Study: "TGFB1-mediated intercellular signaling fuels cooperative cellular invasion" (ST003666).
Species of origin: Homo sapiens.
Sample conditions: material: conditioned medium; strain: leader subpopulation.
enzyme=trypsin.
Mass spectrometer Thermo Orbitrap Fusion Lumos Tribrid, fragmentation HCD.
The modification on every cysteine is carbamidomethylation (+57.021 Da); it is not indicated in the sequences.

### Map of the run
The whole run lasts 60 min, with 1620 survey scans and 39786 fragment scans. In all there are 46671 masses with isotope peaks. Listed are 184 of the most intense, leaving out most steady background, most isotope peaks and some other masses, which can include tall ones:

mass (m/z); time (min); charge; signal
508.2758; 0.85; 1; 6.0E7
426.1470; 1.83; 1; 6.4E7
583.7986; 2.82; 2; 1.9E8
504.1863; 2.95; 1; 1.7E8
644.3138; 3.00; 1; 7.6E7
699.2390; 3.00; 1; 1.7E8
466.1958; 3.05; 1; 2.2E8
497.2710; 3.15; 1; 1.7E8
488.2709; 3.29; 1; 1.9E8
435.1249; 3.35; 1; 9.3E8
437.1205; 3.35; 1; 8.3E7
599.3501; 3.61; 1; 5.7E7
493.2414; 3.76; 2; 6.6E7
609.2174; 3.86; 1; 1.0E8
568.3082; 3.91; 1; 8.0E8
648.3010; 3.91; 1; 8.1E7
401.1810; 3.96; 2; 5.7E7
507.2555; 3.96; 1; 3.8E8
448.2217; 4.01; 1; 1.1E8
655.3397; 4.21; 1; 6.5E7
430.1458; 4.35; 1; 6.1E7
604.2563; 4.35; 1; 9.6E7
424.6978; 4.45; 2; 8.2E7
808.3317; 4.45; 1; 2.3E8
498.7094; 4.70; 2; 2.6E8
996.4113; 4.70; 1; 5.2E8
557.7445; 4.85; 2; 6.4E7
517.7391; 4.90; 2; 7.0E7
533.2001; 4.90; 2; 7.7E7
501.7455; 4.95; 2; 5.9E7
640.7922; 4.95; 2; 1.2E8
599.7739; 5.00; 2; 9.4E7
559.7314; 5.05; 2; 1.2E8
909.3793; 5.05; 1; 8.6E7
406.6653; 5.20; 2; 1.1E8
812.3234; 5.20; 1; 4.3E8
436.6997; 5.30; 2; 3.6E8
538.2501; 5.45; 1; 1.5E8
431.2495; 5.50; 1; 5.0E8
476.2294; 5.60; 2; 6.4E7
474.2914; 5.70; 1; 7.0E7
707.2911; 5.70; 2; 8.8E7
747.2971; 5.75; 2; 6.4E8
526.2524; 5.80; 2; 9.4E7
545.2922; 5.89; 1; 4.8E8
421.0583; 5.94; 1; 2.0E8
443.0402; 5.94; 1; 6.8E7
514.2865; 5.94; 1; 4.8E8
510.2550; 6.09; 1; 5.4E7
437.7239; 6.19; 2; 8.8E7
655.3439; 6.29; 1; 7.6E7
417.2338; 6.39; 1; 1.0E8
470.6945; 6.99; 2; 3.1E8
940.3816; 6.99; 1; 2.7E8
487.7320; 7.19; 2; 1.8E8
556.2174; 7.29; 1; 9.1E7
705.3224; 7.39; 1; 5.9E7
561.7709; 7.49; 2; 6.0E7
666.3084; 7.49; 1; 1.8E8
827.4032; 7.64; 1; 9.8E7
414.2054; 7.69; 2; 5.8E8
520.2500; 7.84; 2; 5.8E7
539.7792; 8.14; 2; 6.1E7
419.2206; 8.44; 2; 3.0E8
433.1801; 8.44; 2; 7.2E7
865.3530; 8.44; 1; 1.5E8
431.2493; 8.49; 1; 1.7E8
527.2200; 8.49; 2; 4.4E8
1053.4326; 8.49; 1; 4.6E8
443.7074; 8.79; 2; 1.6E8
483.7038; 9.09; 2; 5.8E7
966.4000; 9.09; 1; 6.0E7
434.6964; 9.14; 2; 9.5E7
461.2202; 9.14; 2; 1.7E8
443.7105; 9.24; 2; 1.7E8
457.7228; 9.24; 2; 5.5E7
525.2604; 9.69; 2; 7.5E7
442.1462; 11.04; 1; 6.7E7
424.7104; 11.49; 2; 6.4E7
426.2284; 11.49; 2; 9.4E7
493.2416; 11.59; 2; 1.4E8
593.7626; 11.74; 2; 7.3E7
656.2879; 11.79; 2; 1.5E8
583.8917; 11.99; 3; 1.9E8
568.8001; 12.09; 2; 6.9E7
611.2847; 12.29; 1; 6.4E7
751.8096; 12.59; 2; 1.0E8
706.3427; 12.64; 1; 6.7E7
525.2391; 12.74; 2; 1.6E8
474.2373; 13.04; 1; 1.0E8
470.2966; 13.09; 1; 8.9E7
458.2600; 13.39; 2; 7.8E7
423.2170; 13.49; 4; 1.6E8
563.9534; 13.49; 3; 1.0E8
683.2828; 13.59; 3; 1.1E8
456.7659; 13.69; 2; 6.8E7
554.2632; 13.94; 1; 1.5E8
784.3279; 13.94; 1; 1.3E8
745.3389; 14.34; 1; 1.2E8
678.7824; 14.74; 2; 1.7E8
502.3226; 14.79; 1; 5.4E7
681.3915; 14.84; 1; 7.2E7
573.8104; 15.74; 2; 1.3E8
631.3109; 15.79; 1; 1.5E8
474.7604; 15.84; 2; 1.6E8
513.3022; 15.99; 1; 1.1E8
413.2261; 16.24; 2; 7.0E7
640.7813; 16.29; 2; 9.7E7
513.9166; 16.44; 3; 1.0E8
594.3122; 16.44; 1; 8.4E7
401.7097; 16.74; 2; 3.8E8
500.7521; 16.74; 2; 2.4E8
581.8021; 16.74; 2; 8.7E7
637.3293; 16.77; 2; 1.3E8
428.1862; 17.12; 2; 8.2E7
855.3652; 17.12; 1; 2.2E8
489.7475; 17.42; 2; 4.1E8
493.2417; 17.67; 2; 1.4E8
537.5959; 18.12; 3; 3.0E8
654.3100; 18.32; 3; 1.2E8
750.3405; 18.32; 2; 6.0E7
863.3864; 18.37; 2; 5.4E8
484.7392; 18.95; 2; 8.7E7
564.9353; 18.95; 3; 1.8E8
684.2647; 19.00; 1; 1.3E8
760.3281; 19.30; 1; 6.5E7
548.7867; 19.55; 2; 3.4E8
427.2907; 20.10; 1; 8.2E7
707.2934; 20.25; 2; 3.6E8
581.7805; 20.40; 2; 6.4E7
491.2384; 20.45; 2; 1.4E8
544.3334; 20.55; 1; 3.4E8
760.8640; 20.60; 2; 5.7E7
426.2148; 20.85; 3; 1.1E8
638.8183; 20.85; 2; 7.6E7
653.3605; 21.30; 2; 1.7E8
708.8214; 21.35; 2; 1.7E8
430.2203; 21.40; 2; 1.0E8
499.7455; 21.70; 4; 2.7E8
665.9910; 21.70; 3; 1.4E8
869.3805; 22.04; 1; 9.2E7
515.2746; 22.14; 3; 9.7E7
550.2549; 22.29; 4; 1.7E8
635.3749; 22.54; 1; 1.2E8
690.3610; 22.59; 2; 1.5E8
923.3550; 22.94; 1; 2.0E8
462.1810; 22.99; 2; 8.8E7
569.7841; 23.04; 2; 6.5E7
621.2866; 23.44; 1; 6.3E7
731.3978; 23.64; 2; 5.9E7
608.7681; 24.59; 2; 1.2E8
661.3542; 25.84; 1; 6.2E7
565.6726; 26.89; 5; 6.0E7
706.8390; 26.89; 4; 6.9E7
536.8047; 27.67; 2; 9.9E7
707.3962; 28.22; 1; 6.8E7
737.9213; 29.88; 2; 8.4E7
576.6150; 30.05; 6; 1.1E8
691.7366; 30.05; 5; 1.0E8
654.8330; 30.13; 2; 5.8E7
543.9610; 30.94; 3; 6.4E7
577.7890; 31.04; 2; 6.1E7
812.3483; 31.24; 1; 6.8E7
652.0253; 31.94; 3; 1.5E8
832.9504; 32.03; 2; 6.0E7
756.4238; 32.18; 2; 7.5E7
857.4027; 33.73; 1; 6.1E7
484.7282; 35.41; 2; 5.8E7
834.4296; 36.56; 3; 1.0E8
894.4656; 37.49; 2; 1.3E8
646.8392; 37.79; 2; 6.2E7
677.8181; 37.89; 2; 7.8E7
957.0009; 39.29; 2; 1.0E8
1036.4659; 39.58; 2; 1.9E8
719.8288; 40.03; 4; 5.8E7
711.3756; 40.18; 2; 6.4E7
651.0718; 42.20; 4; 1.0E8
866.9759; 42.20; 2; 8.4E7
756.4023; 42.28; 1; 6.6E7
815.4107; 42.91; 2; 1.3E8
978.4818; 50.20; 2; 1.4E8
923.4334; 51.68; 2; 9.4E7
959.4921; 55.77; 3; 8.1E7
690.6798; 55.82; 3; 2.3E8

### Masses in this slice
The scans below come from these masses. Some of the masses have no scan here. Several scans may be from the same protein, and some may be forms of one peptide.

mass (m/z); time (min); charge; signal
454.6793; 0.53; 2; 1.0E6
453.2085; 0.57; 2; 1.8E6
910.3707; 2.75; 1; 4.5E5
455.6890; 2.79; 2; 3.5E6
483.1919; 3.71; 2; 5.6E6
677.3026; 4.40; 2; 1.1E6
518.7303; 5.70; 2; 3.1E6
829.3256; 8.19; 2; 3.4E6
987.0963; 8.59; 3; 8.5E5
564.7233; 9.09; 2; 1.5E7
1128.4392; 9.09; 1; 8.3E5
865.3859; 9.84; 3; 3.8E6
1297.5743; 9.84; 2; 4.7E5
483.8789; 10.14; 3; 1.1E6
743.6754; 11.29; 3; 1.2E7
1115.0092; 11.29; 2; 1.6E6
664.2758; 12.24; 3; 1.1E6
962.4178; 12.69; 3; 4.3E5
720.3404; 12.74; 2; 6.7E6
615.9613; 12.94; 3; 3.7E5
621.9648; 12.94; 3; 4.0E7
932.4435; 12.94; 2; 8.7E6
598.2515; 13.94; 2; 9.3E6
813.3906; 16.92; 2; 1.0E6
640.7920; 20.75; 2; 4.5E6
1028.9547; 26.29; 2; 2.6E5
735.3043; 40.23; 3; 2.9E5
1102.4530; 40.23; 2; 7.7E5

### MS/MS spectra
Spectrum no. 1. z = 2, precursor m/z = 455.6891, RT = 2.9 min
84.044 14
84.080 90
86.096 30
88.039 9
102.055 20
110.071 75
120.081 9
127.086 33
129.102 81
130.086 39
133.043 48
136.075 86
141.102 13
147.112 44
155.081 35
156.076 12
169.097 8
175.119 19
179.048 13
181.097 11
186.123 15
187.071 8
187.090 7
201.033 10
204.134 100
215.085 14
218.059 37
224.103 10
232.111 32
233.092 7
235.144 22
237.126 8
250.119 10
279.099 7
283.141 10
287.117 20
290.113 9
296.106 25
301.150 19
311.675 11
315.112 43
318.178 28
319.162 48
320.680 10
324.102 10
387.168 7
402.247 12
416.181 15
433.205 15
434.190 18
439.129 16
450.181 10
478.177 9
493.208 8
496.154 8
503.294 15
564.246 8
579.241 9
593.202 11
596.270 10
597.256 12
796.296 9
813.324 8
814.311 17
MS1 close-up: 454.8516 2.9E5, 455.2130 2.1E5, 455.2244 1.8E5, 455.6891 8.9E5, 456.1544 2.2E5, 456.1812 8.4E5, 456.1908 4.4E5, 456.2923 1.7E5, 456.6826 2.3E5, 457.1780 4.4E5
Fragment annotation: [(147.112, "y1 +K"), (204.134, "y2 +G"), (318.178, "y3 +N"), (433.205, "y4 +D"), (596.270, "y5 +Y"), (813.324, "y7 +GC"), (155.081, "b2 +PG"), (315.112, "b3 +C"), (478.177, "b4 +Y"), (593.202, "b5 +D"), (129.102, "y1-H2O"), (130.086, "y1-NH3"), (186.123, "y2-H2O"), (301.150, "y3-NH3"), (416.181, "y4-NH3"), (579.241, "y5-NH3"), (796.296, "y7-NH3"), (127.086, "a2"), (287.117, "a3"), (450.181, "a4"), (439.129, "int CYD"), (496.154, "int GCYD"), (84.080, "imm(K-NH3)"), (88.039, "imm(D)"), (133.043, "imm(C(cam))"), (136.075, "imm(Y)")]
Interpretation: PGCYDNGK
Estimated confidence: very high, 99%
Other candidates: none found
Source protein: Fibronectin (FN1, P02751)

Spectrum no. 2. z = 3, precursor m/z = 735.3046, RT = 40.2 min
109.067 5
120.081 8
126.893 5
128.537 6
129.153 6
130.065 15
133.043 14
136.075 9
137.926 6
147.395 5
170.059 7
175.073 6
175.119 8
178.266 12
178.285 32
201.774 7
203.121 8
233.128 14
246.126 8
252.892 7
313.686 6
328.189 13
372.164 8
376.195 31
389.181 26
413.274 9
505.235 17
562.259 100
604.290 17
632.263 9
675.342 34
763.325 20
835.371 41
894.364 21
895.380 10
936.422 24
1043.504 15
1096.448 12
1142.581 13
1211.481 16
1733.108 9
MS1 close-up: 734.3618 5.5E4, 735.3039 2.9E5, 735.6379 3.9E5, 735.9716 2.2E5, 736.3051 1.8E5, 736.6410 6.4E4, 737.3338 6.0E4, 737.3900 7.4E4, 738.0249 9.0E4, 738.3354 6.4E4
Fragment annotation: [(175.119, "y1 +R"), (376.195, "y4 +GSG"), (505.235, "y5 +E"), (562.259, "y6 +G"), (675.342, "y7 +L"), (835.371, "y8 +C"), (936.422, "y9 +T"), (1096.448, "y10 +C"), (1211.481, "y11 +D"), (389.181, "b3 +PYQ"), (763.325, "b6 +GWM"), (894.364, "b7 +M"), (233.128, "a2"), (372.164, "int QGW"), (133.043, "imm(C(cam))"), (136.075, "imm(Y)")]
Interpretation: PYQGWMMVDCTCLGEGSGR
Estimated confidence: very high, 99%
Other candidates: none found
Source protein: Fibronectin (FN1, P02751)

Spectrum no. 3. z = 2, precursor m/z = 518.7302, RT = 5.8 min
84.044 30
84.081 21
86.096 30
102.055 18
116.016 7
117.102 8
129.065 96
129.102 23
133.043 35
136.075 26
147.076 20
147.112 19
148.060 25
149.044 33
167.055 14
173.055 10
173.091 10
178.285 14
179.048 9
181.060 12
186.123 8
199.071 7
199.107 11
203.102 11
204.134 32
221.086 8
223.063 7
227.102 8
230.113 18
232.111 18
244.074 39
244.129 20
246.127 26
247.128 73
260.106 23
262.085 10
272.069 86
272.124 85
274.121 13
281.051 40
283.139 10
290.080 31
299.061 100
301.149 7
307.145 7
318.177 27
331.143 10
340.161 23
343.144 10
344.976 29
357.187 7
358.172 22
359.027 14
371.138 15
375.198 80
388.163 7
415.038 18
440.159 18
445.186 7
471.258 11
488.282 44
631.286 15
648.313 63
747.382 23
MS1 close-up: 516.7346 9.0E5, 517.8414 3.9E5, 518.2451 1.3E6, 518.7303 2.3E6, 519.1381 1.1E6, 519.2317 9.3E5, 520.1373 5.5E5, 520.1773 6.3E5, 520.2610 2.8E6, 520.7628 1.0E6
Fragment annotation: [(147.112, "y1 +K"), (204.134, "y2 +G"), (318.177, "y3 +N"), (375.198, "y4 +G"), (488.282, "y5 +L"), (648.313, "y6 +C"), (747.382, "y7 +V"), (290.080, "b2 +EC"), (129.102, "y1-H2O"), (186.123, "y2-H2O"), (301.149, "y3-NH3"), (357.187, "y4-H2O"), (358.172, "y4-NH3"), (471.258, "y5-NH3"), (631.286, "y6-NH3"), (272.069, "b2-H2O"), (371.138, "b3-H2O"), (102.055, "a1"), (262.085, "a2"), (331.143, "int CLG"), (445.186, "int CLGN"), (84.044, "imm(E-H2O)"), (84.081, "imm(K-NH3)"), (86.096, "imm(L/I)"), (133.043, "imm(C(cam))")]
Interpretation: ECVCLGNGK
Estimated confidence: very high, 99%
Other candidates: none found
Source protein: Fibronectin (FN1, P02751)

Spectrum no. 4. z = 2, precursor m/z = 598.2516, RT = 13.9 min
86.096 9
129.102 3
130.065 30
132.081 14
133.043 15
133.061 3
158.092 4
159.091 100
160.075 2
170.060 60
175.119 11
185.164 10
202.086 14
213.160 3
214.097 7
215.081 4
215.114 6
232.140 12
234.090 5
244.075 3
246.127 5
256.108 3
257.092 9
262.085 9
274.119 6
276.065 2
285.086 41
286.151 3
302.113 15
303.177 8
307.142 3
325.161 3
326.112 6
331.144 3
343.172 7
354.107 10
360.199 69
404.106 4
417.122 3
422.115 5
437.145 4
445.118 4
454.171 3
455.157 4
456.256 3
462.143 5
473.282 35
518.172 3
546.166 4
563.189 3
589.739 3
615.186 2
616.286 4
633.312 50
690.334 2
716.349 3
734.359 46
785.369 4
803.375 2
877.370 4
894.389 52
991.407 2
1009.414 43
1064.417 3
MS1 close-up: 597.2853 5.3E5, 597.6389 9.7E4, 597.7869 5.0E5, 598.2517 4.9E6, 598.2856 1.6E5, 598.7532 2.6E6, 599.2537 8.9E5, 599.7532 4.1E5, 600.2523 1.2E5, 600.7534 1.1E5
Fragment annotation: [(175.119, "y1 +R"), (232.140, "y2 +G"), (303.177, "y3 +A"), (360.199, "y4 +G"), (473.282, "y5 +I"), (633.312, "y6 +C"), (734.359, "y7 +T"), (894.389, "y8 +C"), (1009.414, "y9 +D"), (302.113, "b2 +WD"), (462.143, "b3 +C"), (563.189, "b4 +T"), (158.092, "y1-NH3"), (215.114, "y2-NH3"), (286.151, "y3-NH3"), (343.172, "y4-NH3"), (456.256, "y5-NH3"), (616.286, "y6-NH3"), (716.349, "y7-H2O"), (877.370, "y8-NH3"), (991.407, "y9-H2O"), (274.119, "a2"), (589.739, "p-NH3^2"), (234.090, "int CT-CO"), (244.075, "int CT-H2O"), (262.085, "int CT"), (276.065, "int DC"), (331.144, "int CIG"), (404.106, "int CTC-H2O"), (422.115, "int CTC"), (86.096, "imm(L/I)"), (133.043, "imm(C(cam))"), (159.091, "imm(W)")]
Interpretation: WDCTCIGAGR
Estimated confidence: very high, 99%
Other candidates: none found
Source protein: Fibronectin (FN1, P02751)

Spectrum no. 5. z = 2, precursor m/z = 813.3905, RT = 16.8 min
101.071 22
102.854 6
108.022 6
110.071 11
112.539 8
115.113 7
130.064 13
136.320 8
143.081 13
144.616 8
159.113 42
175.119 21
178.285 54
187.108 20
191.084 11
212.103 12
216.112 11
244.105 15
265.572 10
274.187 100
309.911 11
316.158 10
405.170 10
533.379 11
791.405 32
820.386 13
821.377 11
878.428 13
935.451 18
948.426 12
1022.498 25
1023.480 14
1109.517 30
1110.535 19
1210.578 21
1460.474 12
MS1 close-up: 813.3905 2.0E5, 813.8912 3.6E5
Fragment annotation: [(175.119, "y1 +R"), (274.187, "y2 +V"), (791.405, "y7"), (878.428, "y8 +S"), (935.451, "y9 +G"), (1022.498, "y10 +S"), (1109.517, "y11 +S"), (1210.578, "y12 +T"), (187.108, "b2 +SV"), (159.113, "a2"), (101.071, "imm(Q)")]
Interpretation: SVQTTSSGSGPFTDVR
Estimated confidence: very high, 99%
Other candidates: none found
Source protein: Fibronectin (FN1, P02751)

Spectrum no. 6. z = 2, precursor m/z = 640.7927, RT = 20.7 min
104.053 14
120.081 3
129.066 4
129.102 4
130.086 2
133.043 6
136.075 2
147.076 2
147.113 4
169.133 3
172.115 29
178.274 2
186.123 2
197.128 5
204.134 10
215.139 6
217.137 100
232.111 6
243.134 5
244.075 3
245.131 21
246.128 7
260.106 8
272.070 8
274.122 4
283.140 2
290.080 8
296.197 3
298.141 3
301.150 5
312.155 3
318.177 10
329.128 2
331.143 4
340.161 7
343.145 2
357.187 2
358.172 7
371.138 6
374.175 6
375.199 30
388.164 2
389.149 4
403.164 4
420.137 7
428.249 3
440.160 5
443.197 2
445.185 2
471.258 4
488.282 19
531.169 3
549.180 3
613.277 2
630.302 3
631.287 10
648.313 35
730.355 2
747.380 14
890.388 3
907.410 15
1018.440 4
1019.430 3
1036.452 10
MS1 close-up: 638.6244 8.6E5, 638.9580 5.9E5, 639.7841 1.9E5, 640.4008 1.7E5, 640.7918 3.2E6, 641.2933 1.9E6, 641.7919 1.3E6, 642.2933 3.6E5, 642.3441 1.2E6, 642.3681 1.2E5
Against scan 3, this peptide measures about 244.12 Da heavier. The peaks in common include scan 3's y1, y2, y3, y4, y5, y6 and y7.
Fragment annotation: [(147.113, "y1 +K"), (204.134, "y2 +G"), (318.177, "y3 +N"), (375.199, "y4 +G"), (488.282, "y5 +L"), (648.313, "y6 +C"), (747.380, "y7 +V"), (907.410, "y8 +C"), (1036.452, "y9 +E"), (245.131, "b2 +ML"), (374.175, "b3 +E"), (129.102, "y1-H2O"), (130.086, "y1-NH3"), (186.123, "y2-H2O"), (301.150, "y3-NH3"), (357.187, "y4-H2O"), (358.172, "y4-NH3"), (471.258, "y5-NH3"), (631.287, "y6-NH3"), (730.355, "y7-NH3"), (890.388, "y8-NH3"), (1018.440, "y9-H2O"), (1019.430, "y9-NH3"), (217.137, "a2"), (215.139, "int LE-CO"), (232.111, "int CV-CO"), (243.134, "int LE"), (246.128, "int CL-CO"), (260.106, "int CV"), (272.070, "int EC-H2O"), (274.122, "int CL"), (290.080, "int EC"), (331.143, "int CLG"), (371.138, "int ECV-H2O"), (389.149, "int ECV"), (403.164, "int LEC"), (420.137, "int CVC"), (445.185, "int CLGN"), (549.180, "int ECVC"), (104.053, "imm(M)"), (133.043, "imm(C(cam))")]
Interpretation: MLECVCLGNGK
Estimated confidence: very high, 99%
Other candidates: none found
Source protein: Fibronectin (FN1, P02751)

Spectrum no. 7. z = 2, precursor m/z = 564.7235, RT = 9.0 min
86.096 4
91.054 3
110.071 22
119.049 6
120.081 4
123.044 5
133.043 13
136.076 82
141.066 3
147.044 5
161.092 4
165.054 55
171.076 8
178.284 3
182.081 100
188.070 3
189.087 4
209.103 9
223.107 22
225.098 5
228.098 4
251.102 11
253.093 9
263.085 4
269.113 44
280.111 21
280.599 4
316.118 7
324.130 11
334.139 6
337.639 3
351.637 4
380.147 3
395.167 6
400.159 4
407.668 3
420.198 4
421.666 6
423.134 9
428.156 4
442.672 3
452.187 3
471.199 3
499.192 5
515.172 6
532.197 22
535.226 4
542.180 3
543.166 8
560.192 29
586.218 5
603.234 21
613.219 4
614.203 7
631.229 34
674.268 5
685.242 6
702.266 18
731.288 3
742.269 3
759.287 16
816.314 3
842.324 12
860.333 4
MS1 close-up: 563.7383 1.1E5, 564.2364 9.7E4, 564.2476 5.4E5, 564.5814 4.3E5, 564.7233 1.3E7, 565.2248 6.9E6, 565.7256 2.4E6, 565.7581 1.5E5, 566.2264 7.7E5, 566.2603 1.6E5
Fragment annotation: [(182.081, "y1 +Y"), (269.113, "y2 +S"), (423.134, "b3 +CFD"), (560.192, "b4 +H"), (631.229, "b5 +A"), (316.118, "b5^2"), (702.266, "b6 +A"), (351.637, "b6^2"), (759.287, "b7 +G"), (380.147, "b7^2"), (860.333, "b8 +T"), (251.102, "y2-H2O"), (542.180, "b4-H2O"), (613.219, "b5-H2O"), (842.324, "b8-H2O"), (421.666, "b8-H2O^2"), (133.043, "a1"), (280.111, "a2"), (532.197, "a4"), (603.234, "a5"), (674.268, "a6"), (731.288, "a7"), (161.092, "int TS-CO"), (171.076, "int TS-H2O"), (189.087, "int TS"), (209.103, "int HA"), (225.098, "int DH-CO"), (253.093, "int DH"), (324.130, "int DHA"), (395.167, "int DHAA"), (400.159, "int FDH"), (471.199, "int FDHA"), (110.071, "imm(H)"), (120.081, "imm(F)"), (136.076, "imm(Y)")]
Interpretation: CFDHAAGTSY
Estimated confidence: very high, 99%
Other candidates: none found
Source protein: Fibronectin (FN1, P02751)

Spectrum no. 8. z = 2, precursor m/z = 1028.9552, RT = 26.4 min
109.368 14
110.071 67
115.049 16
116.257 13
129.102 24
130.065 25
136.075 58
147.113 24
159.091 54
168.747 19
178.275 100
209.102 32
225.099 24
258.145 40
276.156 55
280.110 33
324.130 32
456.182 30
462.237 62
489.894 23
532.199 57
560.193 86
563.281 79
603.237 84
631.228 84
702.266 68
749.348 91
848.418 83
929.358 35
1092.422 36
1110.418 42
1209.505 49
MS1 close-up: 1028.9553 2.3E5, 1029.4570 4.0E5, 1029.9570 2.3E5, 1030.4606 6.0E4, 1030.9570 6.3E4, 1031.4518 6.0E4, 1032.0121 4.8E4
Compared with scan 7, this peptide measures about 928.46 Da heavier. The peaks in common include scan 7's b4, b5 and b6.
Fragment annotation: [(147.113, "y1 +K"), (276.156, "y2 +E"), (462.237, "y3 +W"), (563.281, "y4 +T"), (749.348, "y6 +GE"), (848.418, "y7 +V"), (560.193, "b4"), (631.228, "b5 +A"), (702.266, "b6 +A"), (1110.418, "b10"), (1209.505, "b11 +V"), (129.102, "y1-H2O"), (258.145, "y2-H2O"), (929.358, "b9-H2O"), (1092.422, "b10-H2O"), (280.110, "a2"), (532.199, "a4"), (603.237, "a5"), (209.102, "int HA"), (324.130, "int DHA"), (110.071, "imm(H)"), (136.075, "imm(Y)"), (159.091, "imm(W)")]
Interpretation: CFDHAAGTSYVVGETWEK
Estimated confidence: very high, 99%
Other candidates: none found
Source protein: Fibronectin (FN1, P02751)

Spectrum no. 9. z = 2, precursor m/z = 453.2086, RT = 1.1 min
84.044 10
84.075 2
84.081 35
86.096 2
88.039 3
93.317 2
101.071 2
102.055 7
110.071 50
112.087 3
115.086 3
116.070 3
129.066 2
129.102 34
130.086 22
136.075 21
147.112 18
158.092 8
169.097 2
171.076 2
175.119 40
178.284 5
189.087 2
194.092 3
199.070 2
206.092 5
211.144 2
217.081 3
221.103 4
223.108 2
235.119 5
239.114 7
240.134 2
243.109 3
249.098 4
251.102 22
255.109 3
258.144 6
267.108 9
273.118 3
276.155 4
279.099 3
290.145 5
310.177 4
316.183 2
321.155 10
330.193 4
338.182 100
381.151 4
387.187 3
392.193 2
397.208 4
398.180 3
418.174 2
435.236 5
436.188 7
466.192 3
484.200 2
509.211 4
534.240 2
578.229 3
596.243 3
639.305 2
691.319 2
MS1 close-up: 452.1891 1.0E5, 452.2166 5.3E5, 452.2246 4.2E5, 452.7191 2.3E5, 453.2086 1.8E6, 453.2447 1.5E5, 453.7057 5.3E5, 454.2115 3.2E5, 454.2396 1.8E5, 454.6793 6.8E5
Fragment annotation: [(147.112, "y1 +K"), (310.177, "y2 +Y"), (397.208, "y3 +S"), (639.305, "y6 +GGQ"), (267.108, "b2 +HE"), (381.151, "b4 +GG"), (509.211, "b5 +Q"), (255.109, "b5^2"), (596.243, "b6 +S"), (129.102, "y1-H2O"), (130.086, "y1-NH3"), (249.098, "b2-H2O"), (578.229, "b6-H2O"), (239.114, "a2"), (243.109, "int GGQ"), (273.118, "int GQS"), (84.044, "imm(E-H2O)"), (84.081, "imm(K-NH3)"), (101.071, "imm(Q)"), (102.055, "imm(E)"), (110.071, "imm(H)"), (136.075, "imm(Y)")]
Interpretation: HEGGQSYK
Estimated confidence: high, 95%
Other candidates: none found
Source protein: Fibronectin (FN1, P02751)

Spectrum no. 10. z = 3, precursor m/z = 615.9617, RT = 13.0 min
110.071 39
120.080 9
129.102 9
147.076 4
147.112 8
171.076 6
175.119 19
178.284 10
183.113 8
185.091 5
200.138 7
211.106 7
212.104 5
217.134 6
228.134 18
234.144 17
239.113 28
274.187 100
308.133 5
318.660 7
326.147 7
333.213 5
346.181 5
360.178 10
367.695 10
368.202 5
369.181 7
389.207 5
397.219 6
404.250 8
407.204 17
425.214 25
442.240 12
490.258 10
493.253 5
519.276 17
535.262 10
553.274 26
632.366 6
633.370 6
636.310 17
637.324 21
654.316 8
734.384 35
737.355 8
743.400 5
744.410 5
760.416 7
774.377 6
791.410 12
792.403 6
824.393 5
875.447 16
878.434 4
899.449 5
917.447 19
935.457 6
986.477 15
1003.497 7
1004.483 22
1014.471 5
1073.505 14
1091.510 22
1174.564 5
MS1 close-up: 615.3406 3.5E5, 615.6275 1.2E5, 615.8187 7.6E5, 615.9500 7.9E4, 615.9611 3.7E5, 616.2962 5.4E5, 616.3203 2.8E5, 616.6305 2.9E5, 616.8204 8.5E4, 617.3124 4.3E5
Against scan 5, this peptide measures about 220.10 Da heavier. Recurring here: that scan's y1, y2, y7, y8 and y9.
Fragment annotation: [(175.119, "y1 +R"), (274.187, "y2 +V"), (389.207, "y3 +D"), (490.258, "y4 +T"), (637.324, "y5 +F"), (734.384, "y6 +P"), (367.695, "y6^2"), (791.410, "y7 +G"), (878.434, "y8 +S"), (935.457, "y9 +G"), (1004.483, "y10 +S(-h2o)"), (1091.510, "y11 +S"), (239.113, "b2 +HT"), (326.147, "b3 +S"), (425.214, "b4 +V"), (553.274, "b5 +Q"), (654.316, "b6 +T"), (774.377, "y7-NH3"), (917.447, "y9-H2O"), (986.477, "y10-H2O"), (1073.505, "y11-H2O"), (1174.564, "y12-H2O"), (308.133, "b3-H2O"), (407.204, "b4-H2O"), (535.262, "b5-H2O"), (636.310, "b6-H2O"), (318.660, "b6-H2O^2"), (737.355, "b7-H2O"), (369.181, "b7-H2O^2"), (824.393, "b8-H2O"), (397.219, "a4"), (200.138, "int VQ-CO"), (228.134, "int VQ"), (110.071, "imm(H)"), (120.080, "imm(F)")]
Interpretation: HTSVQTTSS(-h2o)GSGPFTDVR
Estimated confidence: low, 55%
Other candidates: HTSVQTT(-h2o)SSGSGPFTDVR [very low, 10%]; HTSVQTTS(-h2o)SGSGPFTDVR [very low, 5%]; HTSVQTTSSGS(-h2o)GPFTDVR [very low, 5%]
These differ only in where the modification sits.
Source protein: Fibronectin (FN1, P02751), if the peptide is right

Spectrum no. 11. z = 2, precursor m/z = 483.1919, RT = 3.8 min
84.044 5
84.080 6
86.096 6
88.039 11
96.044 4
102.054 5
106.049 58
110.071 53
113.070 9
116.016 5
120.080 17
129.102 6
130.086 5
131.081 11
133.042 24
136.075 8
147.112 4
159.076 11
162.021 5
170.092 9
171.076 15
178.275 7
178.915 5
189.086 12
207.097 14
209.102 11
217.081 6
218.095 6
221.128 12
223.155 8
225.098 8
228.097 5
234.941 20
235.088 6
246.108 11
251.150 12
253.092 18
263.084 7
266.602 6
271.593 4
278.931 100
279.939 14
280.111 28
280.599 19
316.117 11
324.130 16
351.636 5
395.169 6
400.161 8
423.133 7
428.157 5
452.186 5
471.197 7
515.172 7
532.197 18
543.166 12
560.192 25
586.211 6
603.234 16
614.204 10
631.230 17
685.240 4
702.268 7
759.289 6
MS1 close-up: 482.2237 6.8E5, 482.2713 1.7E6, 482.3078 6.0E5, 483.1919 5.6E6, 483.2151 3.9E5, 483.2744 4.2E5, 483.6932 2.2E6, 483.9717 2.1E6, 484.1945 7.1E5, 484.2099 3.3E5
Relative to scan 7, this peptide measures about 163.06 Da lighter. Shared peaks include scan 7's b3, b4, b5, b5^2, b6, b6^2 and b7. Shifted by that mass: scan 7's y2 to 106.049 (y1 here).
Fragment annotation: [(106.049, "y1 +S"), (207.097, "y2 +T"), (423.133, "b3 +CFD"), (560.192, "b4 +H"), (280.599, "b4^2"), (631.230, "b5 +A"), (316.117, "b5^2"), (702.268, "b6 +A"), (351.636, "b6^2"), (759.289, "b7 +G"), (88.039, "y1-H2O"), (189.086, "y2-H2O"), (246.108, "y3-H2O"), (271.593, "b4-H2O^2"), (133.042, "a1"), (280.111, "a2"), (532.197, "a4"), (603.234, "a5"), (131.081, "int GT-CO"), (159.076, "int GT"), (209.102, "int HA"), (225.098, "int DH-CO"), (253.092, "int DH"), (324.130, "int DHA"), (395.169, "int DHAA"), (400.161, "int FDH"), (471.197, "int FDHA"), (110.071, "imm(H)"), (120.080, "imm(F)")]
Interpretation: CFDHAAGTS
Estimated confidence: very high, 99%
Other candidates: none found
Source protein: Fibronectin (FN1, P02751)

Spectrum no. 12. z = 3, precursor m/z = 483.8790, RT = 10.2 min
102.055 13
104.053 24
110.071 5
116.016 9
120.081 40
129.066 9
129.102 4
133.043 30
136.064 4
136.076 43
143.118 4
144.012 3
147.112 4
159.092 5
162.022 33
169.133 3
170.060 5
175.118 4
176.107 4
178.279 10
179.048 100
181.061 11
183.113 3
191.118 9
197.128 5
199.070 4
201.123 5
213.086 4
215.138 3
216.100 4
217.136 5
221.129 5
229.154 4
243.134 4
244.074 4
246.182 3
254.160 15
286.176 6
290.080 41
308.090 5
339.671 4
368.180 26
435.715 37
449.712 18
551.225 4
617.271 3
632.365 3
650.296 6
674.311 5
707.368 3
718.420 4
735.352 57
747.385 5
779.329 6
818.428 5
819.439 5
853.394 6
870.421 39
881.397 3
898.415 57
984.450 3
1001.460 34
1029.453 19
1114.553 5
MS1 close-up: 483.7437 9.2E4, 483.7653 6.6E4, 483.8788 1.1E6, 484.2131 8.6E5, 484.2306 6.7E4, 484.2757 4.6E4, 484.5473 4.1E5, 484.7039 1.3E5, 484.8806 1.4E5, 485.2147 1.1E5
Fragment annotation: [(179.048, "y1 +C"), (308.090, "y2 +E"), (254.160, "b2 +RP"), (339.671, "b6^2"), (735.352, "b7 +G"), (368.180, "b7^2"), (898.415, "b8 +Y"), (449.712, "b8^2"), (1029.453, "b9 +M"), (290.080, "y2-H2O"), (870.421, "a8"), (1001.460, "a9"), (215.138, "int LE-CO"), (243.134, "int LE"), (102.055, "imm(E)"), (104.053, "imm(M)"), (110.071, "imm(H)"), (133.043, "imm(C(cam))"), (136.076, "imm(Y)")]
Interpretation: RPHETGGYMLEC
Estimated confidence: very high, 99%
Other candidates: none found
Source protein: Fibronectin (FN1, P02751)

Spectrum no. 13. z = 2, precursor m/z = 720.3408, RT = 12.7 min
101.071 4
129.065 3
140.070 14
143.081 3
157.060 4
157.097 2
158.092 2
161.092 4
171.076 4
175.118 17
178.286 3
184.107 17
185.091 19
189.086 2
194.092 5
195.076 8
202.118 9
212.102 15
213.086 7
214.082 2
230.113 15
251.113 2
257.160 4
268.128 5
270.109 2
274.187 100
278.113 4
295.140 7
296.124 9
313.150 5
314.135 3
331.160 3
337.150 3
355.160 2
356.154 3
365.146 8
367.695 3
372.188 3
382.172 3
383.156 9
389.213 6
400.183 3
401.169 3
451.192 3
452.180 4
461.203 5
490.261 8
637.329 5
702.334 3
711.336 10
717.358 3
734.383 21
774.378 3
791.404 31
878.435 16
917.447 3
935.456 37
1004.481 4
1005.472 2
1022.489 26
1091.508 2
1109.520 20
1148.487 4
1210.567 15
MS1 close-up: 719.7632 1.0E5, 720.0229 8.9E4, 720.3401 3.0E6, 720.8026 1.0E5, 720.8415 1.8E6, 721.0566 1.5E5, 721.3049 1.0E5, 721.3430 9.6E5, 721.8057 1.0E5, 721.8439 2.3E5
Compared with scan 5, this peptide measures about 186.10 Da lighter. The peaks in common include that scan's y1, y2, y7, y8, y9, y10, y11 and y12.
Fragment annotation: [(175.118, "y1 +R"), (274.187, "y2 +V"), (389.213, "y3 +D"), (490.261, "y4 +T"), (637.329, "y5 +F"), (734.383, "y6 +P"), (791.404, "y7 +G"), (878.435, "y8 +S"), (935.456, "y9 +G"), (1022.489, "y10 +S"), (1109.520, "y11 +S"), (1210.567, "y12 +T"), (230.113, "b2 +QT"), (331.160, "b3 +T"), (158.092, "y1-NH3"), (257.160, "y2-NH3"), (372.188, "y3-NH3"), (717.358, "y6-NH3"), (774.378, "y7-NH3"), (917.447, "y9-H2O"), (1004.481, "y10-H2O"), (1091.508, "y11-H2O"), (212.102, "b2-H2O"), (213.086, "b2-NH3"), (313.150, "b3-H2O"), (314.135, "b3-NH3"), (400.183, "b4-H2O"), (401.169, "b4-NH3"), (1148.487, "b12-H2O"), (101.071, "a1"), (202.118, "a2"), (711.336, "p-H2O^2"), (161.092, "int TS-CO"), (171.076, "int TS-H2O"), (189.086, "int TS"), (461.203, "int PFTD")]
Interpretation: QTTSSGSGPFTDVR
Estimated confidence: very high, 99%
Other candidates: none found
Source protein: Fibronectin (FN1, P02751)

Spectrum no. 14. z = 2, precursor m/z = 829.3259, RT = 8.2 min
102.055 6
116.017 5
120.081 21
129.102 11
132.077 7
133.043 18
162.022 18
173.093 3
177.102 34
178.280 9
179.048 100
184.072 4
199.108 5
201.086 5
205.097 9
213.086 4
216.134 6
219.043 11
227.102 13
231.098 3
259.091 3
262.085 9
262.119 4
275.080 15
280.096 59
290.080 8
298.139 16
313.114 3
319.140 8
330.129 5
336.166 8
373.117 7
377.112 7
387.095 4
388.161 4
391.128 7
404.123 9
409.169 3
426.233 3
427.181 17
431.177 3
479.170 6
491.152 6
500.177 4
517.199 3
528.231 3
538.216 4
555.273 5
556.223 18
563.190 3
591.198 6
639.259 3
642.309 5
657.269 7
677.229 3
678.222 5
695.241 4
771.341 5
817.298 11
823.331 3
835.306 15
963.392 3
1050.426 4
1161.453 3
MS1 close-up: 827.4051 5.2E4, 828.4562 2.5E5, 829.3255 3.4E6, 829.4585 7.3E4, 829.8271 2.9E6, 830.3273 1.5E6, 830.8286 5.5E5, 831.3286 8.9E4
Fragment annotation: [(179.048, "y1 +C"), (280.096, "y2 +T"), (835.306, "y7"), (963.392, "y8 +K"), (1050.426, "y9 +S"), (205.097, "b2 +GF"), (319.140, "b3 +N"), (479.170, "b4 +C"), (695.241, "b6 +ES"), (823.331, "b7 +K"), (262.085, "y2-H2O"), (391.128, "y3-H2O"), (817.298, "y7-H2O"), (1161.453, "y10-H2O"), (591.198, "b5-NH3"), (677.229, "b6-H2O"), (678.222, "b6-NH3"), (177.102, "a2"), (173.093, "int EA-CO"), (199.108, "int PE-CO"), (201.086, "int EA"), (213.086, "int ET-H2O"), (216.134, "int SK"), (227.102, "int PE"), (231.098, "int ET"), (259.091, "int EE"), (262.119, "int FN"), (275.080, "int NC"), (290.080, "int CE"), (298.139, "int PEA"), (330.129, "int EAE"), (377.112, "int CES"), (404.123, "int NCE"), (426.233, "int KPEA"), (427.181, "int PEAE"), (431.177, "int AEET"), (491.152, "int NCES"), (556.223, "int PEAEE"), (657.269, "int PEAEET"), (102.055, "imm(E)"), (120.081, "imm(F)"), (133.043, "imm(C(cam))")]
Interpretation: GFNCESKPEAEETC
Estimated confidence: very high, 99%
Other candidates: none found
Source protein: Fibronectin (FN1, P02751)

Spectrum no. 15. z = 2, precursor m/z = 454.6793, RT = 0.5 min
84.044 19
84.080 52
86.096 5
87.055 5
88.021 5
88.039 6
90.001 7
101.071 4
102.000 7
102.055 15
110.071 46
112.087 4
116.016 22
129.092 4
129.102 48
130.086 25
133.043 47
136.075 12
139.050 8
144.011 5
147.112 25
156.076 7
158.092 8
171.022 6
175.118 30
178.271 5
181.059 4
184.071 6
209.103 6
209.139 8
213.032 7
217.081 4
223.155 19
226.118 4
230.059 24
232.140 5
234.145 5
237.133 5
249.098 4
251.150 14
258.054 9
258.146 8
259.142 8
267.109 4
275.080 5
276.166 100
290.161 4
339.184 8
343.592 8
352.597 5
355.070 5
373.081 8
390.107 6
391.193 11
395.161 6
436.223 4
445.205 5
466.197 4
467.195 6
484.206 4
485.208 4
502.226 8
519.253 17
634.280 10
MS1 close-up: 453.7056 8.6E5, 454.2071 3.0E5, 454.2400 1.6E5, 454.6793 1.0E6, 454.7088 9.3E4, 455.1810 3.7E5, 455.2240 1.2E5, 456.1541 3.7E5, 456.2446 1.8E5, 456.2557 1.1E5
Fragment annotation: [(175.118, "y1 +R"), (276.166, "y2 +T"), (391.193, "y3 +D"), (519.253, "y4 +Q"), (634.280, "y5 +D"), (275.080, "b2 +CN"), (390.107, "b3 +D"), (158.092, "y1-NH3"), (259.142, "y2-NH3"), (502.226, "y4-NH3"), (258.054, "b2-NH3"), (373.081, "b3-NH3"), (133.043, "a1"), (84.044, "imm(Q-NH3)"), (87.055, "imm(N)"), (88.039, "imm(D)"), (101.071, "imm(Q)"), (112.087, "imm(R-NH3)")]
Interpretation: CNDQDTR
Estimated confidence: very high, 98%
Other candidates: none found
Source protein: Fibronectin (FN1, P02751)

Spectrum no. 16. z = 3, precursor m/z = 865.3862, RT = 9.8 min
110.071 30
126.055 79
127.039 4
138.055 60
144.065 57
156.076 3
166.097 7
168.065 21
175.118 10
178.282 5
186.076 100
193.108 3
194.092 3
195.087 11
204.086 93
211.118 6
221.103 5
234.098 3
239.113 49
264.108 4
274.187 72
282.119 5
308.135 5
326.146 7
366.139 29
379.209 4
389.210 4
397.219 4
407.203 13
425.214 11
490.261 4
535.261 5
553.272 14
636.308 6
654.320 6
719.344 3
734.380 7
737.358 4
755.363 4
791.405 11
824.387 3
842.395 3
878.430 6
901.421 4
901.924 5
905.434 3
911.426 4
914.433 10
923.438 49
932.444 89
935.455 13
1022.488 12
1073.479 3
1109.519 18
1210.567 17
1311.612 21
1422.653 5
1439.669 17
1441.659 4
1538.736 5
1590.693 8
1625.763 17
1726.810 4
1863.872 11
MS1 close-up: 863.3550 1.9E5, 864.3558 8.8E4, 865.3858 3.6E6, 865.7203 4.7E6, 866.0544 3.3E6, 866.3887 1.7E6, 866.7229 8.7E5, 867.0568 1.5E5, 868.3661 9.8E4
Fragment annotation: [(175.118, "y1 +R"), (274.187, "y2 +V"), (389.210, "y3 +D"), (490.261, "y4 +T"), (734.380, "y6 +PF"), (791.405, "y7 +G"), (878.430, "y8 +S"), (935.455, "y9 +G"), (1022.488, "y10 +S"), (1109.519, "y11 +S"), (1210.567, "y12 +T"), (1311.612, "y13 +T"), (1439.669, "y14 +Q"), (1538.736, "y15 +V"), (1625.763, "y16 +S"), (1726.810, "y17 +T"), (239.113, "b2 +HT"), (326.146, "b3 +S"), (425.214, "b4 +V"), (553.272, "b5 +Q"), (654.320, "b6 +T"), (755.363, "b7 +T"), (842.395, "b8 +S"), (1073.479, "b11 +SGS"), (1590.693, "b16"), (1422.653, "y14-NH3"), (221.103, "b2-H2O"), (308.135, "b3-H2O"), (407.203, "b4-H2O"), (535.261, "b5-H2O"), (636.308, "b6-H2O"), (737.358, "b7-H2O"), (824.387, "b8-H2O"), (911.426, "b9-H2O"), (211.118, "a2"), (397.219, "a4"), (138.055, "oxonium HexNAc fragment"), (144.065, "oxonium HexNAc fragment"), (168.065, "oxonium HexNAc-2H2O"), (186.076, "oxonium HexNAc-H2O"), (204.086, "oxonium HexNAc"), (366.139, "oxonium HexHexNAc"), (932.444, "Y0^2"), (1863.872, "Y0"), (110.071, "imm(H)")]
Interpretation: HTSVQTTSSGSGPFTDVR with O-linked sugar of composition HexNAc2Hex2 (+730.264 Da) (unlocalised)
Estimated confidence: high, 90%
Other candidates: none found
Source protein: Fibronectin (FN1, P02751)

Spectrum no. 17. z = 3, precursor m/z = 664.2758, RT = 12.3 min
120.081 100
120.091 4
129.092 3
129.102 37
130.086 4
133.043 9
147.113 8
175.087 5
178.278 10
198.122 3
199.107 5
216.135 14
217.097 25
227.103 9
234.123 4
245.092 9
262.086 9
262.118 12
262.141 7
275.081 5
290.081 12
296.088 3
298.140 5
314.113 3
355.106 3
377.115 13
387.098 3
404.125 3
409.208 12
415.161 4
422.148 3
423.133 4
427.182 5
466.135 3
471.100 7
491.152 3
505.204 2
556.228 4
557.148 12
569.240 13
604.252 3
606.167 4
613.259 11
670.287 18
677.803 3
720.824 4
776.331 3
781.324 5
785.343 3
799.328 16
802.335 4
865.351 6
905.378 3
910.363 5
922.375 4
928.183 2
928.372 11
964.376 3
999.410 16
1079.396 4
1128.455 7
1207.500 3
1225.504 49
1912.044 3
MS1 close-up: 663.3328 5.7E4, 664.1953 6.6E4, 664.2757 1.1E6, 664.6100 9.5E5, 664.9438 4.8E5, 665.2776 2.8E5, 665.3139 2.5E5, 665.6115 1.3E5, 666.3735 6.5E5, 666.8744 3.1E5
Fragment annotation: [(147.113, "y1 +K"), (262.141, "y2 +D"), (409.208, "y3 +F"), (569.240, "y4 +C"), (670.287, "y5 +T"), (799.328, "y6 +E"), (928.372, "y7 +E"), (999.410, "y8 +A"), (1128.455, "y9 +E"), (1225.504, "y10 +P"), (613.259, "y10^2"), (720.824, "y12^2 +SK"), (785.343, "y13^2 +E"), (922.375, "y15^2 +NC"), (262.118, "b2 +FN"), (422.148, "b3 +C"), (865.351, "b14^2"), (129.102, "y1-H2O"), (130.086, "y1-NH3"), (781.324, "y6-H2O"), (910.363, "y7-H2O"), (1207.500, "y10-H2O"), (604.252, "y10-H2O^2"), (776.331, "y13-H2O^2"), (245.092, "b2-NH3"), (234.123, "a2"), (198.122, "int SK-H2O"), (199.107, "int PE-CO"), (216.135, "int SK"), (227.103, "int PE"), (262.086, "int TC"), (275.081, "int NC"), (290.081, "int CE"), (298.140, "int PEA"), (377.115, "int CES"), (404.125, "int NCE"), (423.133, "int CFD"), (427.182, "int PEAE"), (505.204, "int CESK"), (556.228, "int PEAEE"), (120.081, "imm(F)"), (133.043, "imm(C(cam))")]
Interpretation: FNCESKPEAEETCFDK
Estimated confidence: very high, 99%
Other candidates: none found
Source protein: Fibronectin (FN1, P02751)

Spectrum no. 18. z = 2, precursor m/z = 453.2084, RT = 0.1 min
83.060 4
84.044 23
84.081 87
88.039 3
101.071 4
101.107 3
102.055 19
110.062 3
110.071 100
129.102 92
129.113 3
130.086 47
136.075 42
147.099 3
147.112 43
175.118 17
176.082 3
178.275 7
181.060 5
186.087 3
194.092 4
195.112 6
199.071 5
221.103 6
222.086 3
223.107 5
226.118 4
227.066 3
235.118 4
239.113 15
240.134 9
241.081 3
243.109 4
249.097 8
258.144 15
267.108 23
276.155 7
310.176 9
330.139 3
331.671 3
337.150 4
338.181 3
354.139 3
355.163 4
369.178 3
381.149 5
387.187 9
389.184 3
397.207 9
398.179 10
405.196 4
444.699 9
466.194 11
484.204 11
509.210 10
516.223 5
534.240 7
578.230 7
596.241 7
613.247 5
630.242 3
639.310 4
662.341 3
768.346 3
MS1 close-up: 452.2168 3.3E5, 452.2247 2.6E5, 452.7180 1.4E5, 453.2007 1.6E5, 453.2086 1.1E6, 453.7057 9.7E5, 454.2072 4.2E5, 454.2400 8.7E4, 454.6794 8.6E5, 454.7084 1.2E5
The same precursor as scan 9. Shared peaks include that scan's b2, b4, b5, b6, y1, y2, y3 and y6.
Fragment annotation: [(147.112, "y1 +K"), (310.176, "y2 +Y"), (397.207, "y3 +S"), (639.310, "y6 +GGQ"), (768.346, "y7 +E"), (267.108, "b2 +HE"), (381.149, "b4 +GG"), (509.210, "b5 +Q"), (596.241, "b6 +S"), (129.102, "y1-H2O"), (130.086, "y1-NH3"), (249.097, "b2-H2O"), (578.230, "b6-H2O"), (239.113, "a2"), (444.699, "p-NH3^2"), (186.087, "int GQ"), (243.109, "int GGQ"), (330.139, "int GGQS"), (84.044, "imm(E-H2O)"), (84.081, "imm(K-NH3)"), (101.071, "imm(Q)"), (101.107, "imm(K)"), (102.055, "imm(E)"), (110.071, "imm(H)"), (136.075, "imm(Y)")]
Interpretation: HEGGQSYK
Estimated confidence: very high, 99%
Other candidates: none found
Source protein: Fibronectin (FN1, P02751)

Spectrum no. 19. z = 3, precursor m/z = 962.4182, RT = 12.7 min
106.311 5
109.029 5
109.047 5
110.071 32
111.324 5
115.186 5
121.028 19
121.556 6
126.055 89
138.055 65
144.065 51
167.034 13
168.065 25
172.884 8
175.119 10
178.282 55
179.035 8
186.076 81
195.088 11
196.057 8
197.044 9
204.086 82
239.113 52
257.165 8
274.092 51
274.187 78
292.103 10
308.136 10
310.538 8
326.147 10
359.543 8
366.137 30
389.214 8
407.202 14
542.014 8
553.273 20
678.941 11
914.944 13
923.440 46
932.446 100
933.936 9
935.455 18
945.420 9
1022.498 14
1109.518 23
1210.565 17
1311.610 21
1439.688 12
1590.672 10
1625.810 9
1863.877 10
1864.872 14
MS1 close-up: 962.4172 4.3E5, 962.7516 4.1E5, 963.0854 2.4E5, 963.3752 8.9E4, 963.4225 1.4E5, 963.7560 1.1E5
Fragment annotation: [(175.119, "y1 +R"), (274.187, "y2 +V"), (389.214, "y3 +D"), (935.455, "y9"), (1022.498, "y10 +S"), (1109.518, "y11 +S"), (1210.565, "y12 +T"), (1311.610, "y13 +T"), (1439.688, "y14 +Q"), (239.113, "b2 +HT"), (326.147, "b3 +S"), (553.273, "b5 +VQ"), (257.165, "y2-NH3"), (308.136, "b3-H2O"), (407.202, "b4-H2O"), (138.055, "oxonium HexNAc fragment"), (144.065, "oxonium HexNAc fragment"), (168.065, "oxonium HexNAc-2H2O"), (186.076, "oxonium HexNAc-H2O"), (204.086, "oxonium HexNAc"), (274.092, "oxonium NeuAc-H2O"), (292.103, "oxonium NeuAc"), (366.137, "oxonium HexHexNAc"), (932.446, "Y0^2"), (1863.877, "Y0"), (110.071, "imm(H)"), (1864.872, "Y0 isotope")]
Interpretation: HTSVQTTSSGSGPFTDVR and O-linked sugar of composition HexNAc2Hex2NeuAc1 (+1021.360 Da), position not fixed by the fragments
Estimated confidence: high, 90%
Other candidates: none found
Source protein: Fibronectin (FN1, P02751)

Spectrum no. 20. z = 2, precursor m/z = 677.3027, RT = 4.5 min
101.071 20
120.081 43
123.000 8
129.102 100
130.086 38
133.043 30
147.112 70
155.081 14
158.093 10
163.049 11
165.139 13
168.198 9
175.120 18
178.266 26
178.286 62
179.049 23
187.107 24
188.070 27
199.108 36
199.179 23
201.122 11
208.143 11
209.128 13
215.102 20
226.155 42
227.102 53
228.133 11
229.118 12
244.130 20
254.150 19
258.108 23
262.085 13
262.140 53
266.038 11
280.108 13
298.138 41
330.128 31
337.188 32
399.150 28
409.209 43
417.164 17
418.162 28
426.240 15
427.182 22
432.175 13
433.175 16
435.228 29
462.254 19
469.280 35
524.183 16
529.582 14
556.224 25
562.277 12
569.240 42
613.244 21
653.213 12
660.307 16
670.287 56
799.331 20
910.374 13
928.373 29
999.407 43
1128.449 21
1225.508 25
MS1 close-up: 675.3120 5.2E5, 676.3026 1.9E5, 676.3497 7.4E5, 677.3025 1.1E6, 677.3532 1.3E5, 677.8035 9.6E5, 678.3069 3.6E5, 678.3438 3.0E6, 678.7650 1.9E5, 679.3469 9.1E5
Compared with scan 17, this peptide measures about 637.21 Da lighter. The peaks in common include that scan's y3, y4, y5, y6, y7, y8, y9 and y10.
Fragment annotation: [(147.112, "y1 +K"), (262.140, "y2 +D"), (409.209, "y3 +F"), (569.240, "y4 +C"), (670.287, "y5 +T"), (799.331, "y6 +E"), (928.373, "y7 +E"), (999.407, "y8 +A"), (1128.449, "y9 +E"), (1225.508, "y10 +P"), (226.155, "b2 +KP"), (426.240, "b4 +EA"), (129.102, "y1-H2O"), (130.086, "y1-NH3"), (244.130, "y2-H2O"), (910.374, "y7-H2O"), (556.224, "y9-NH3^2"), (208.143, "b2-H2O"), (209.128, "b2-NH3"), (337.188, "b3-H2O"), (199.108, "int PE-CO"), (227.102, "int PE"), (262.085, "int TC"), (298.138, "int PEA"), (330.128, "int EAE"), (427.182, "int PEAE"), (524.183, "int TCFD"), (120.081, "imm(F)"), (133.043, "imm(C(cam))")]
Interpretation: KPEAEETCFDK
Estimated confidence: very high, 99%
Other candidates: none found
Source protein: Fibronectin (FN1, P02751)

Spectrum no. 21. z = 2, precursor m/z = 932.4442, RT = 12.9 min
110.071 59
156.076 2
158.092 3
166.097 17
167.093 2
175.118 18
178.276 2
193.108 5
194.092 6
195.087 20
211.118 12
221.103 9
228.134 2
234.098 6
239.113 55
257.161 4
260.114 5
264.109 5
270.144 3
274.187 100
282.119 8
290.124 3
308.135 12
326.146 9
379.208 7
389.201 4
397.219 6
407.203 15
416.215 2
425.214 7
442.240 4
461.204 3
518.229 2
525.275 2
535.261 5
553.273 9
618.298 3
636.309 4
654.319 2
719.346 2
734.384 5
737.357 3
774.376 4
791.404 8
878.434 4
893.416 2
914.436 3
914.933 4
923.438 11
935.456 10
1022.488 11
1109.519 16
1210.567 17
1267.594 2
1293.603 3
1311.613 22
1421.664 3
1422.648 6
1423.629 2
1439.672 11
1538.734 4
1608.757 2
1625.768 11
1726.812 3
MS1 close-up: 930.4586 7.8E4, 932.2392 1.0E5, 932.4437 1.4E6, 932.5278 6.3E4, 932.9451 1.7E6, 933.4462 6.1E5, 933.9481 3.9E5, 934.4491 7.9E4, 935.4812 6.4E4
Compared with scan 5, the neutral mass is about 238.11 Da heavier. Recurring here: that scan's y1, y2, y7, y8, y9, y10, y11 and y12. Shifted by that mass: that scan's b2 to 425.214 (b4 here).
Fragment annotation: [(175.118, "y1 +R"), (274.187, "y2 +V"), (734.384, "y6"), (791.404, "y7 +G"), (878.434, "y8 +S"), (935.456, "y9 +G"), (1022.488, "y10 +S"), (1109.519, "y11 +S"), (1210.567, "y12 +T"), (1311.613, "y13 +T"), (1439.672, "y14 +Q"), (1538.734, "y15 +V"), (1625.768, "y16 +S"), (1726.812, "y17 +T"), (239.113, "b2 +HT"), (326.146, "b3 +S"), (425.214, "b4 +V"), (553.273, "b5 +Q"), (654.319, "b6 +T"), (158.092, "y1-NH3"), (257.161, "y2-NH3"), (774.376, "y7-NH3"), (1293.603, "y13-H2O"), (1421.664, "y14-H2O"), (1422.648, "y14-NH3"), (1608.757, "y16-NH3"), (221.103, "b2-H2O"), (308.135, "b3-H2O"), (407.203, "b4-H2O"), (535.261, "b5-H2O"), (636.309, "b6-H2O"), (737.357, "b7-H2O"), (211.118, "a2"), (397.219, "a4"), (525.275, "a5"), (923.438, "p-H2O^2"), (228.134, "int VQ"), (416.215, "int TSVQ"), (461.204, "int PFTD"), (110.071, "imm(H)")]
Interpretation: HTSVQTTSSGSGPFTDVR
Estimated confidence: very high, 99%
Other candidates: none found
Source protein: Fibronectin (FN1, P02751)

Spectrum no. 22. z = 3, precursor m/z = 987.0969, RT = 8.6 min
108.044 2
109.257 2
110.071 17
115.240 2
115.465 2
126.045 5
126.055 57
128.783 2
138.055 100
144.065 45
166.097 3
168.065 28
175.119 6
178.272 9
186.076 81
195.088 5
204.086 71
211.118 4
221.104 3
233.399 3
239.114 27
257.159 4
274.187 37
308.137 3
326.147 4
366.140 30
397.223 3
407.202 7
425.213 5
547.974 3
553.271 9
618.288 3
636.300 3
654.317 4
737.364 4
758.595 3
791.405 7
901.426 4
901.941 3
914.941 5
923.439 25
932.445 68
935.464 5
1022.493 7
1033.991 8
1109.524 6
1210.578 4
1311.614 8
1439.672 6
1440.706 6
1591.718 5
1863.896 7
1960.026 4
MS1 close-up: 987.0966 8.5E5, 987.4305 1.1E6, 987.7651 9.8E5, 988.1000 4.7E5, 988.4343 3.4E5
Fragment annotation: [(175.119, "y1 +R"), (274.187, "y2 +V"), (791.405, "y7"), (935.464, "y9 +GS"), (1022.493, "y10 +S"), (1109.524, "y11 +S"), (1210.578, "y12 +T"), (1311.614, "y13 +T"), (1439.672, "y14 +Q"), (239.114, "b2 +HT"), (326.147, "b3 +S"), (425.213, "b4 +V"), (553.271, "b5 +Q"), (654.317, "b6 +T"), (257.159, "y2-NH3"), (221.104, "b2-H2O"), (308.137, "b3-H2O"), (407.202, "b4-H2O"), (636.300, "b6-H2O"), (737.364, "b7-H2O"), (211.118, "a2"), (138.055, "oxonium HexNAc fragment"), (144.065, "oxonium HexNAc fragment"), (168.065, "oxonium HexNAc-2H2O"), (186.076, "oxonium HexNAc-H2O"), (204.086, "oxonium HexNAc"), (366.140, "oxonium HexHexNAc"), (932.445, "Y0^2"), (1033.991, "Y1^2"), (1863.896, "Y0"), (110.071, "imm(H)")]
Interpretation: HTSVQTTSSGSGPFTDVR + O-linked sugar of composition HexNAc3Hex3 (+1095.397 Da) (site open)
Estimated confidence: high, 90%
Other candidates: none found
Source protein: Fibronectin (FN1, P02751)

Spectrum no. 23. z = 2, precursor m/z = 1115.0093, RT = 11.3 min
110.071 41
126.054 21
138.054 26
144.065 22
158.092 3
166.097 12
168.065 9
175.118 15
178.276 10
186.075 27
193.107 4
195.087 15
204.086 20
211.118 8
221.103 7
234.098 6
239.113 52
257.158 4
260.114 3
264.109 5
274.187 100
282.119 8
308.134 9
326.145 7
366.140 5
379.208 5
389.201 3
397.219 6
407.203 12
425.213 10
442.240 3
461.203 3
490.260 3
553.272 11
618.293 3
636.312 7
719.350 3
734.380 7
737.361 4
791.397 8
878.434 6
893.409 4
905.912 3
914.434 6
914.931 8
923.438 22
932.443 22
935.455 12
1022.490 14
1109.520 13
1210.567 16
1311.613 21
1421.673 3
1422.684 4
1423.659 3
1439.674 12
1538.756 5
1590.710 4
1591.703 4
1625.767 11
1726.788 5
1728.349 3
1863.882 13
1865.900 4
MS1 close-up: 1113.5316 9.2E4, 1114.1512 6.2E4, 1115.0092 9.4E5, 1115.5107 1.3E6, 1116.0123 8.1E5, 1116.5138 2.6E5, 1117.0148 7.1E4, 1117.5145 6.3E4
Fragment annotation: [(175.118, "y1 +R"), (274.187, "y2 +V"), (490.260, "y4 +TD"), (734.380, "y6 +PF"), (791.397, "y7 +G"), (878.434, "y8 +S"), (935.455, "y9 +G"), (1022.490, "y10 +S"), (1109.520, "y11 +S"), (1210.567, "y12 +T"), (1311.613, "y13 +T"), (1439.674, "y14 +Q"), (1625.767, "y16 +SV"), (239.113, "b2 +HT"), (326.145, "b3 +S"), (425.213, "b4 +V"), (553.272, "b5 +Q"), (1590.710, "b16"), (158.092, "y1-NH3"), (257.158, "y2-NH3"), (1421.673, "y14-H2O"), (221.103, "b2-H2O"), (308.134, "b3-H2O"), (407.203, "b4-H2O"), (636.312, "b6-H2O"), (737.361, "b7-H2O"), (211.118, "a2"), (397.219, "a4"), (138.054, "oxonium HexNAc fragment"), (144.065, "oxonium HexNAc fragment"), (168.065, "oxonium HexNAc-2H2O"), (186.075, "oxonium HexNAc-H2O"), (204.086, "oxonium HexNAc"), (366.140, "oxonium HexHexNAc"), (932.443, "Y0^2"), (1863.882, "Y0"), (461.203, "int PFTD"), (110.071, "imm(H)"), (1422.684, "y14-H2O isotope"), (1591.703, "b16 isotope")]
Interpretation: HTSVQTTSSGSGPFTDVR and O-linked sugar of composition HexNAc1Hex1 (+365.132 Da), position not fixed by the fragments
Estimated confidence: high, 90%
Other candidates: none found
Source protein: Fibronectin (FN1, P02751)

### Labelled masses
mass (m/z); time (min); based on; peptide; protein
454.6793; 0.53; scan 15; CNDQDTR; FN1
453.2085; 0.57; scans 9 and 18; HEGGQSYK; FN1
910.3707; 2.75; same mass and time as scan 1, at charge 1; PGCYDNGK; FN1
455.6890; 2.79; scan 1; PGCYDNGK; FN1
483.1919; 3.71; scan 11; CFDHAAGTS; FN1
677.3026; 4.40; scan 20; KPEAEETCFDK; FN1
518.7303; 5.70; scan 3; ECVCLGNGK; FN1
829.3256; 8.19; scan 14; GFNCESKPEAEETC; FN1
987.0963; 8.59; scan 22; HTSVQTTSSGSGPFTDVR and O-linked sugar of composition HexNAc3Hex3 (+1095.397 Da), position not fixed by the fragments; FN1
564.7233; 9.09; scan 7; CFDHAAGTSY; FN1
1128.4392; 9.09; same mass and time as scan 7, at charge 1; CFDHAAGTSY; FN1
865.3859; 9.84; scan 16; HTSVQTTSSGSGPFTDVR plus O-linked sugar of composition HexNAc2Hex2 (+730.264 Da), site not determined; FN1
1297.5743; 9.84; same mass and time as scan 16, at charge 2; HTSVQTTSSGSGPFTDVR and O-linked sugar of composition HexNAc2Hex2 (+730.264 Da), position not fixed by the fragments; FN1
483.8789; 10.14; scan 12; RPHETGGYMLEC; FN1
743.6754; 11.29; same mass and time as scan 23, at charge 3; HTSVQTTSSGSGPFTDVR + O-linked sugar of composition HexNAc1Hex1 (+365.132 Da) (site open); FN1
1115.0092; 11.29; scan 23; HTSVQTTSSGSGPFTDVR, carrying O-linked sugar of composition HexNAc1Hex1 (+365.132 Da) at an undetermined site; FN1
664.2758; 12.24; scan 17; FNCESKPEAEETCFDK; FN1
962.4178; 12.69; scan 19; HTSVQTTSSGSGPFTDVR with O-linked sugar of composition HexNAc2Hex2NeuAc1 (+1021.360 Da); the site is not settled; FN1
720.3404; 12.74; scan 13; QTTSSGSGPFTDVR; FN1
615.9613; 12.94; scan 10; HTSVQTTSS(-h2o)GSGPFTDVR (uncertain); FN1, if the peptide is right
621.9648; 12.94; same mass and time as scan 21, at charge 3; HTSVQTTSSGSGPFTDVR; FN1
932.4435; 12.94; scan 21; HTSVQTTSSGSGPFTDVR; FN1
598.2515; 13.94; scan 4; WDCTCIGAGR; FN1
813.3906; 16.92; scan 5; SVQTTSSGSGPFTDVR; FN1
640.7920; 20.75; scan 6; MLECVCLGNGK; FN1
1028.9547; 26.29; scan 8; CFDHAAGTSYVVGETWEK; FN1
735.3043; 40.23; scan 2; PYQGWMMVDCTCLGEGSGR; FN1
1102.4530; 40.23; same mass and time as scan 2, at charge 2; PYQGWMMVDCTCLGEGSGR; FN1

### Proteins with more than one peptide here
- Scans 1, 2, 3, 4, 5, 6, 7, 8, 9, 11, 12, 13, 14, 15, 16, 17, 18, 19, 20, 21, 22 and 23: 17 peptides of Fibronectin (FN1, P02751). These scans cover residues 50-57, 84-100, 121-130, 142-149, 156-174, 186-222, 231-237 and 273-290 of its 2477 residues. Scan 10 may belong here too.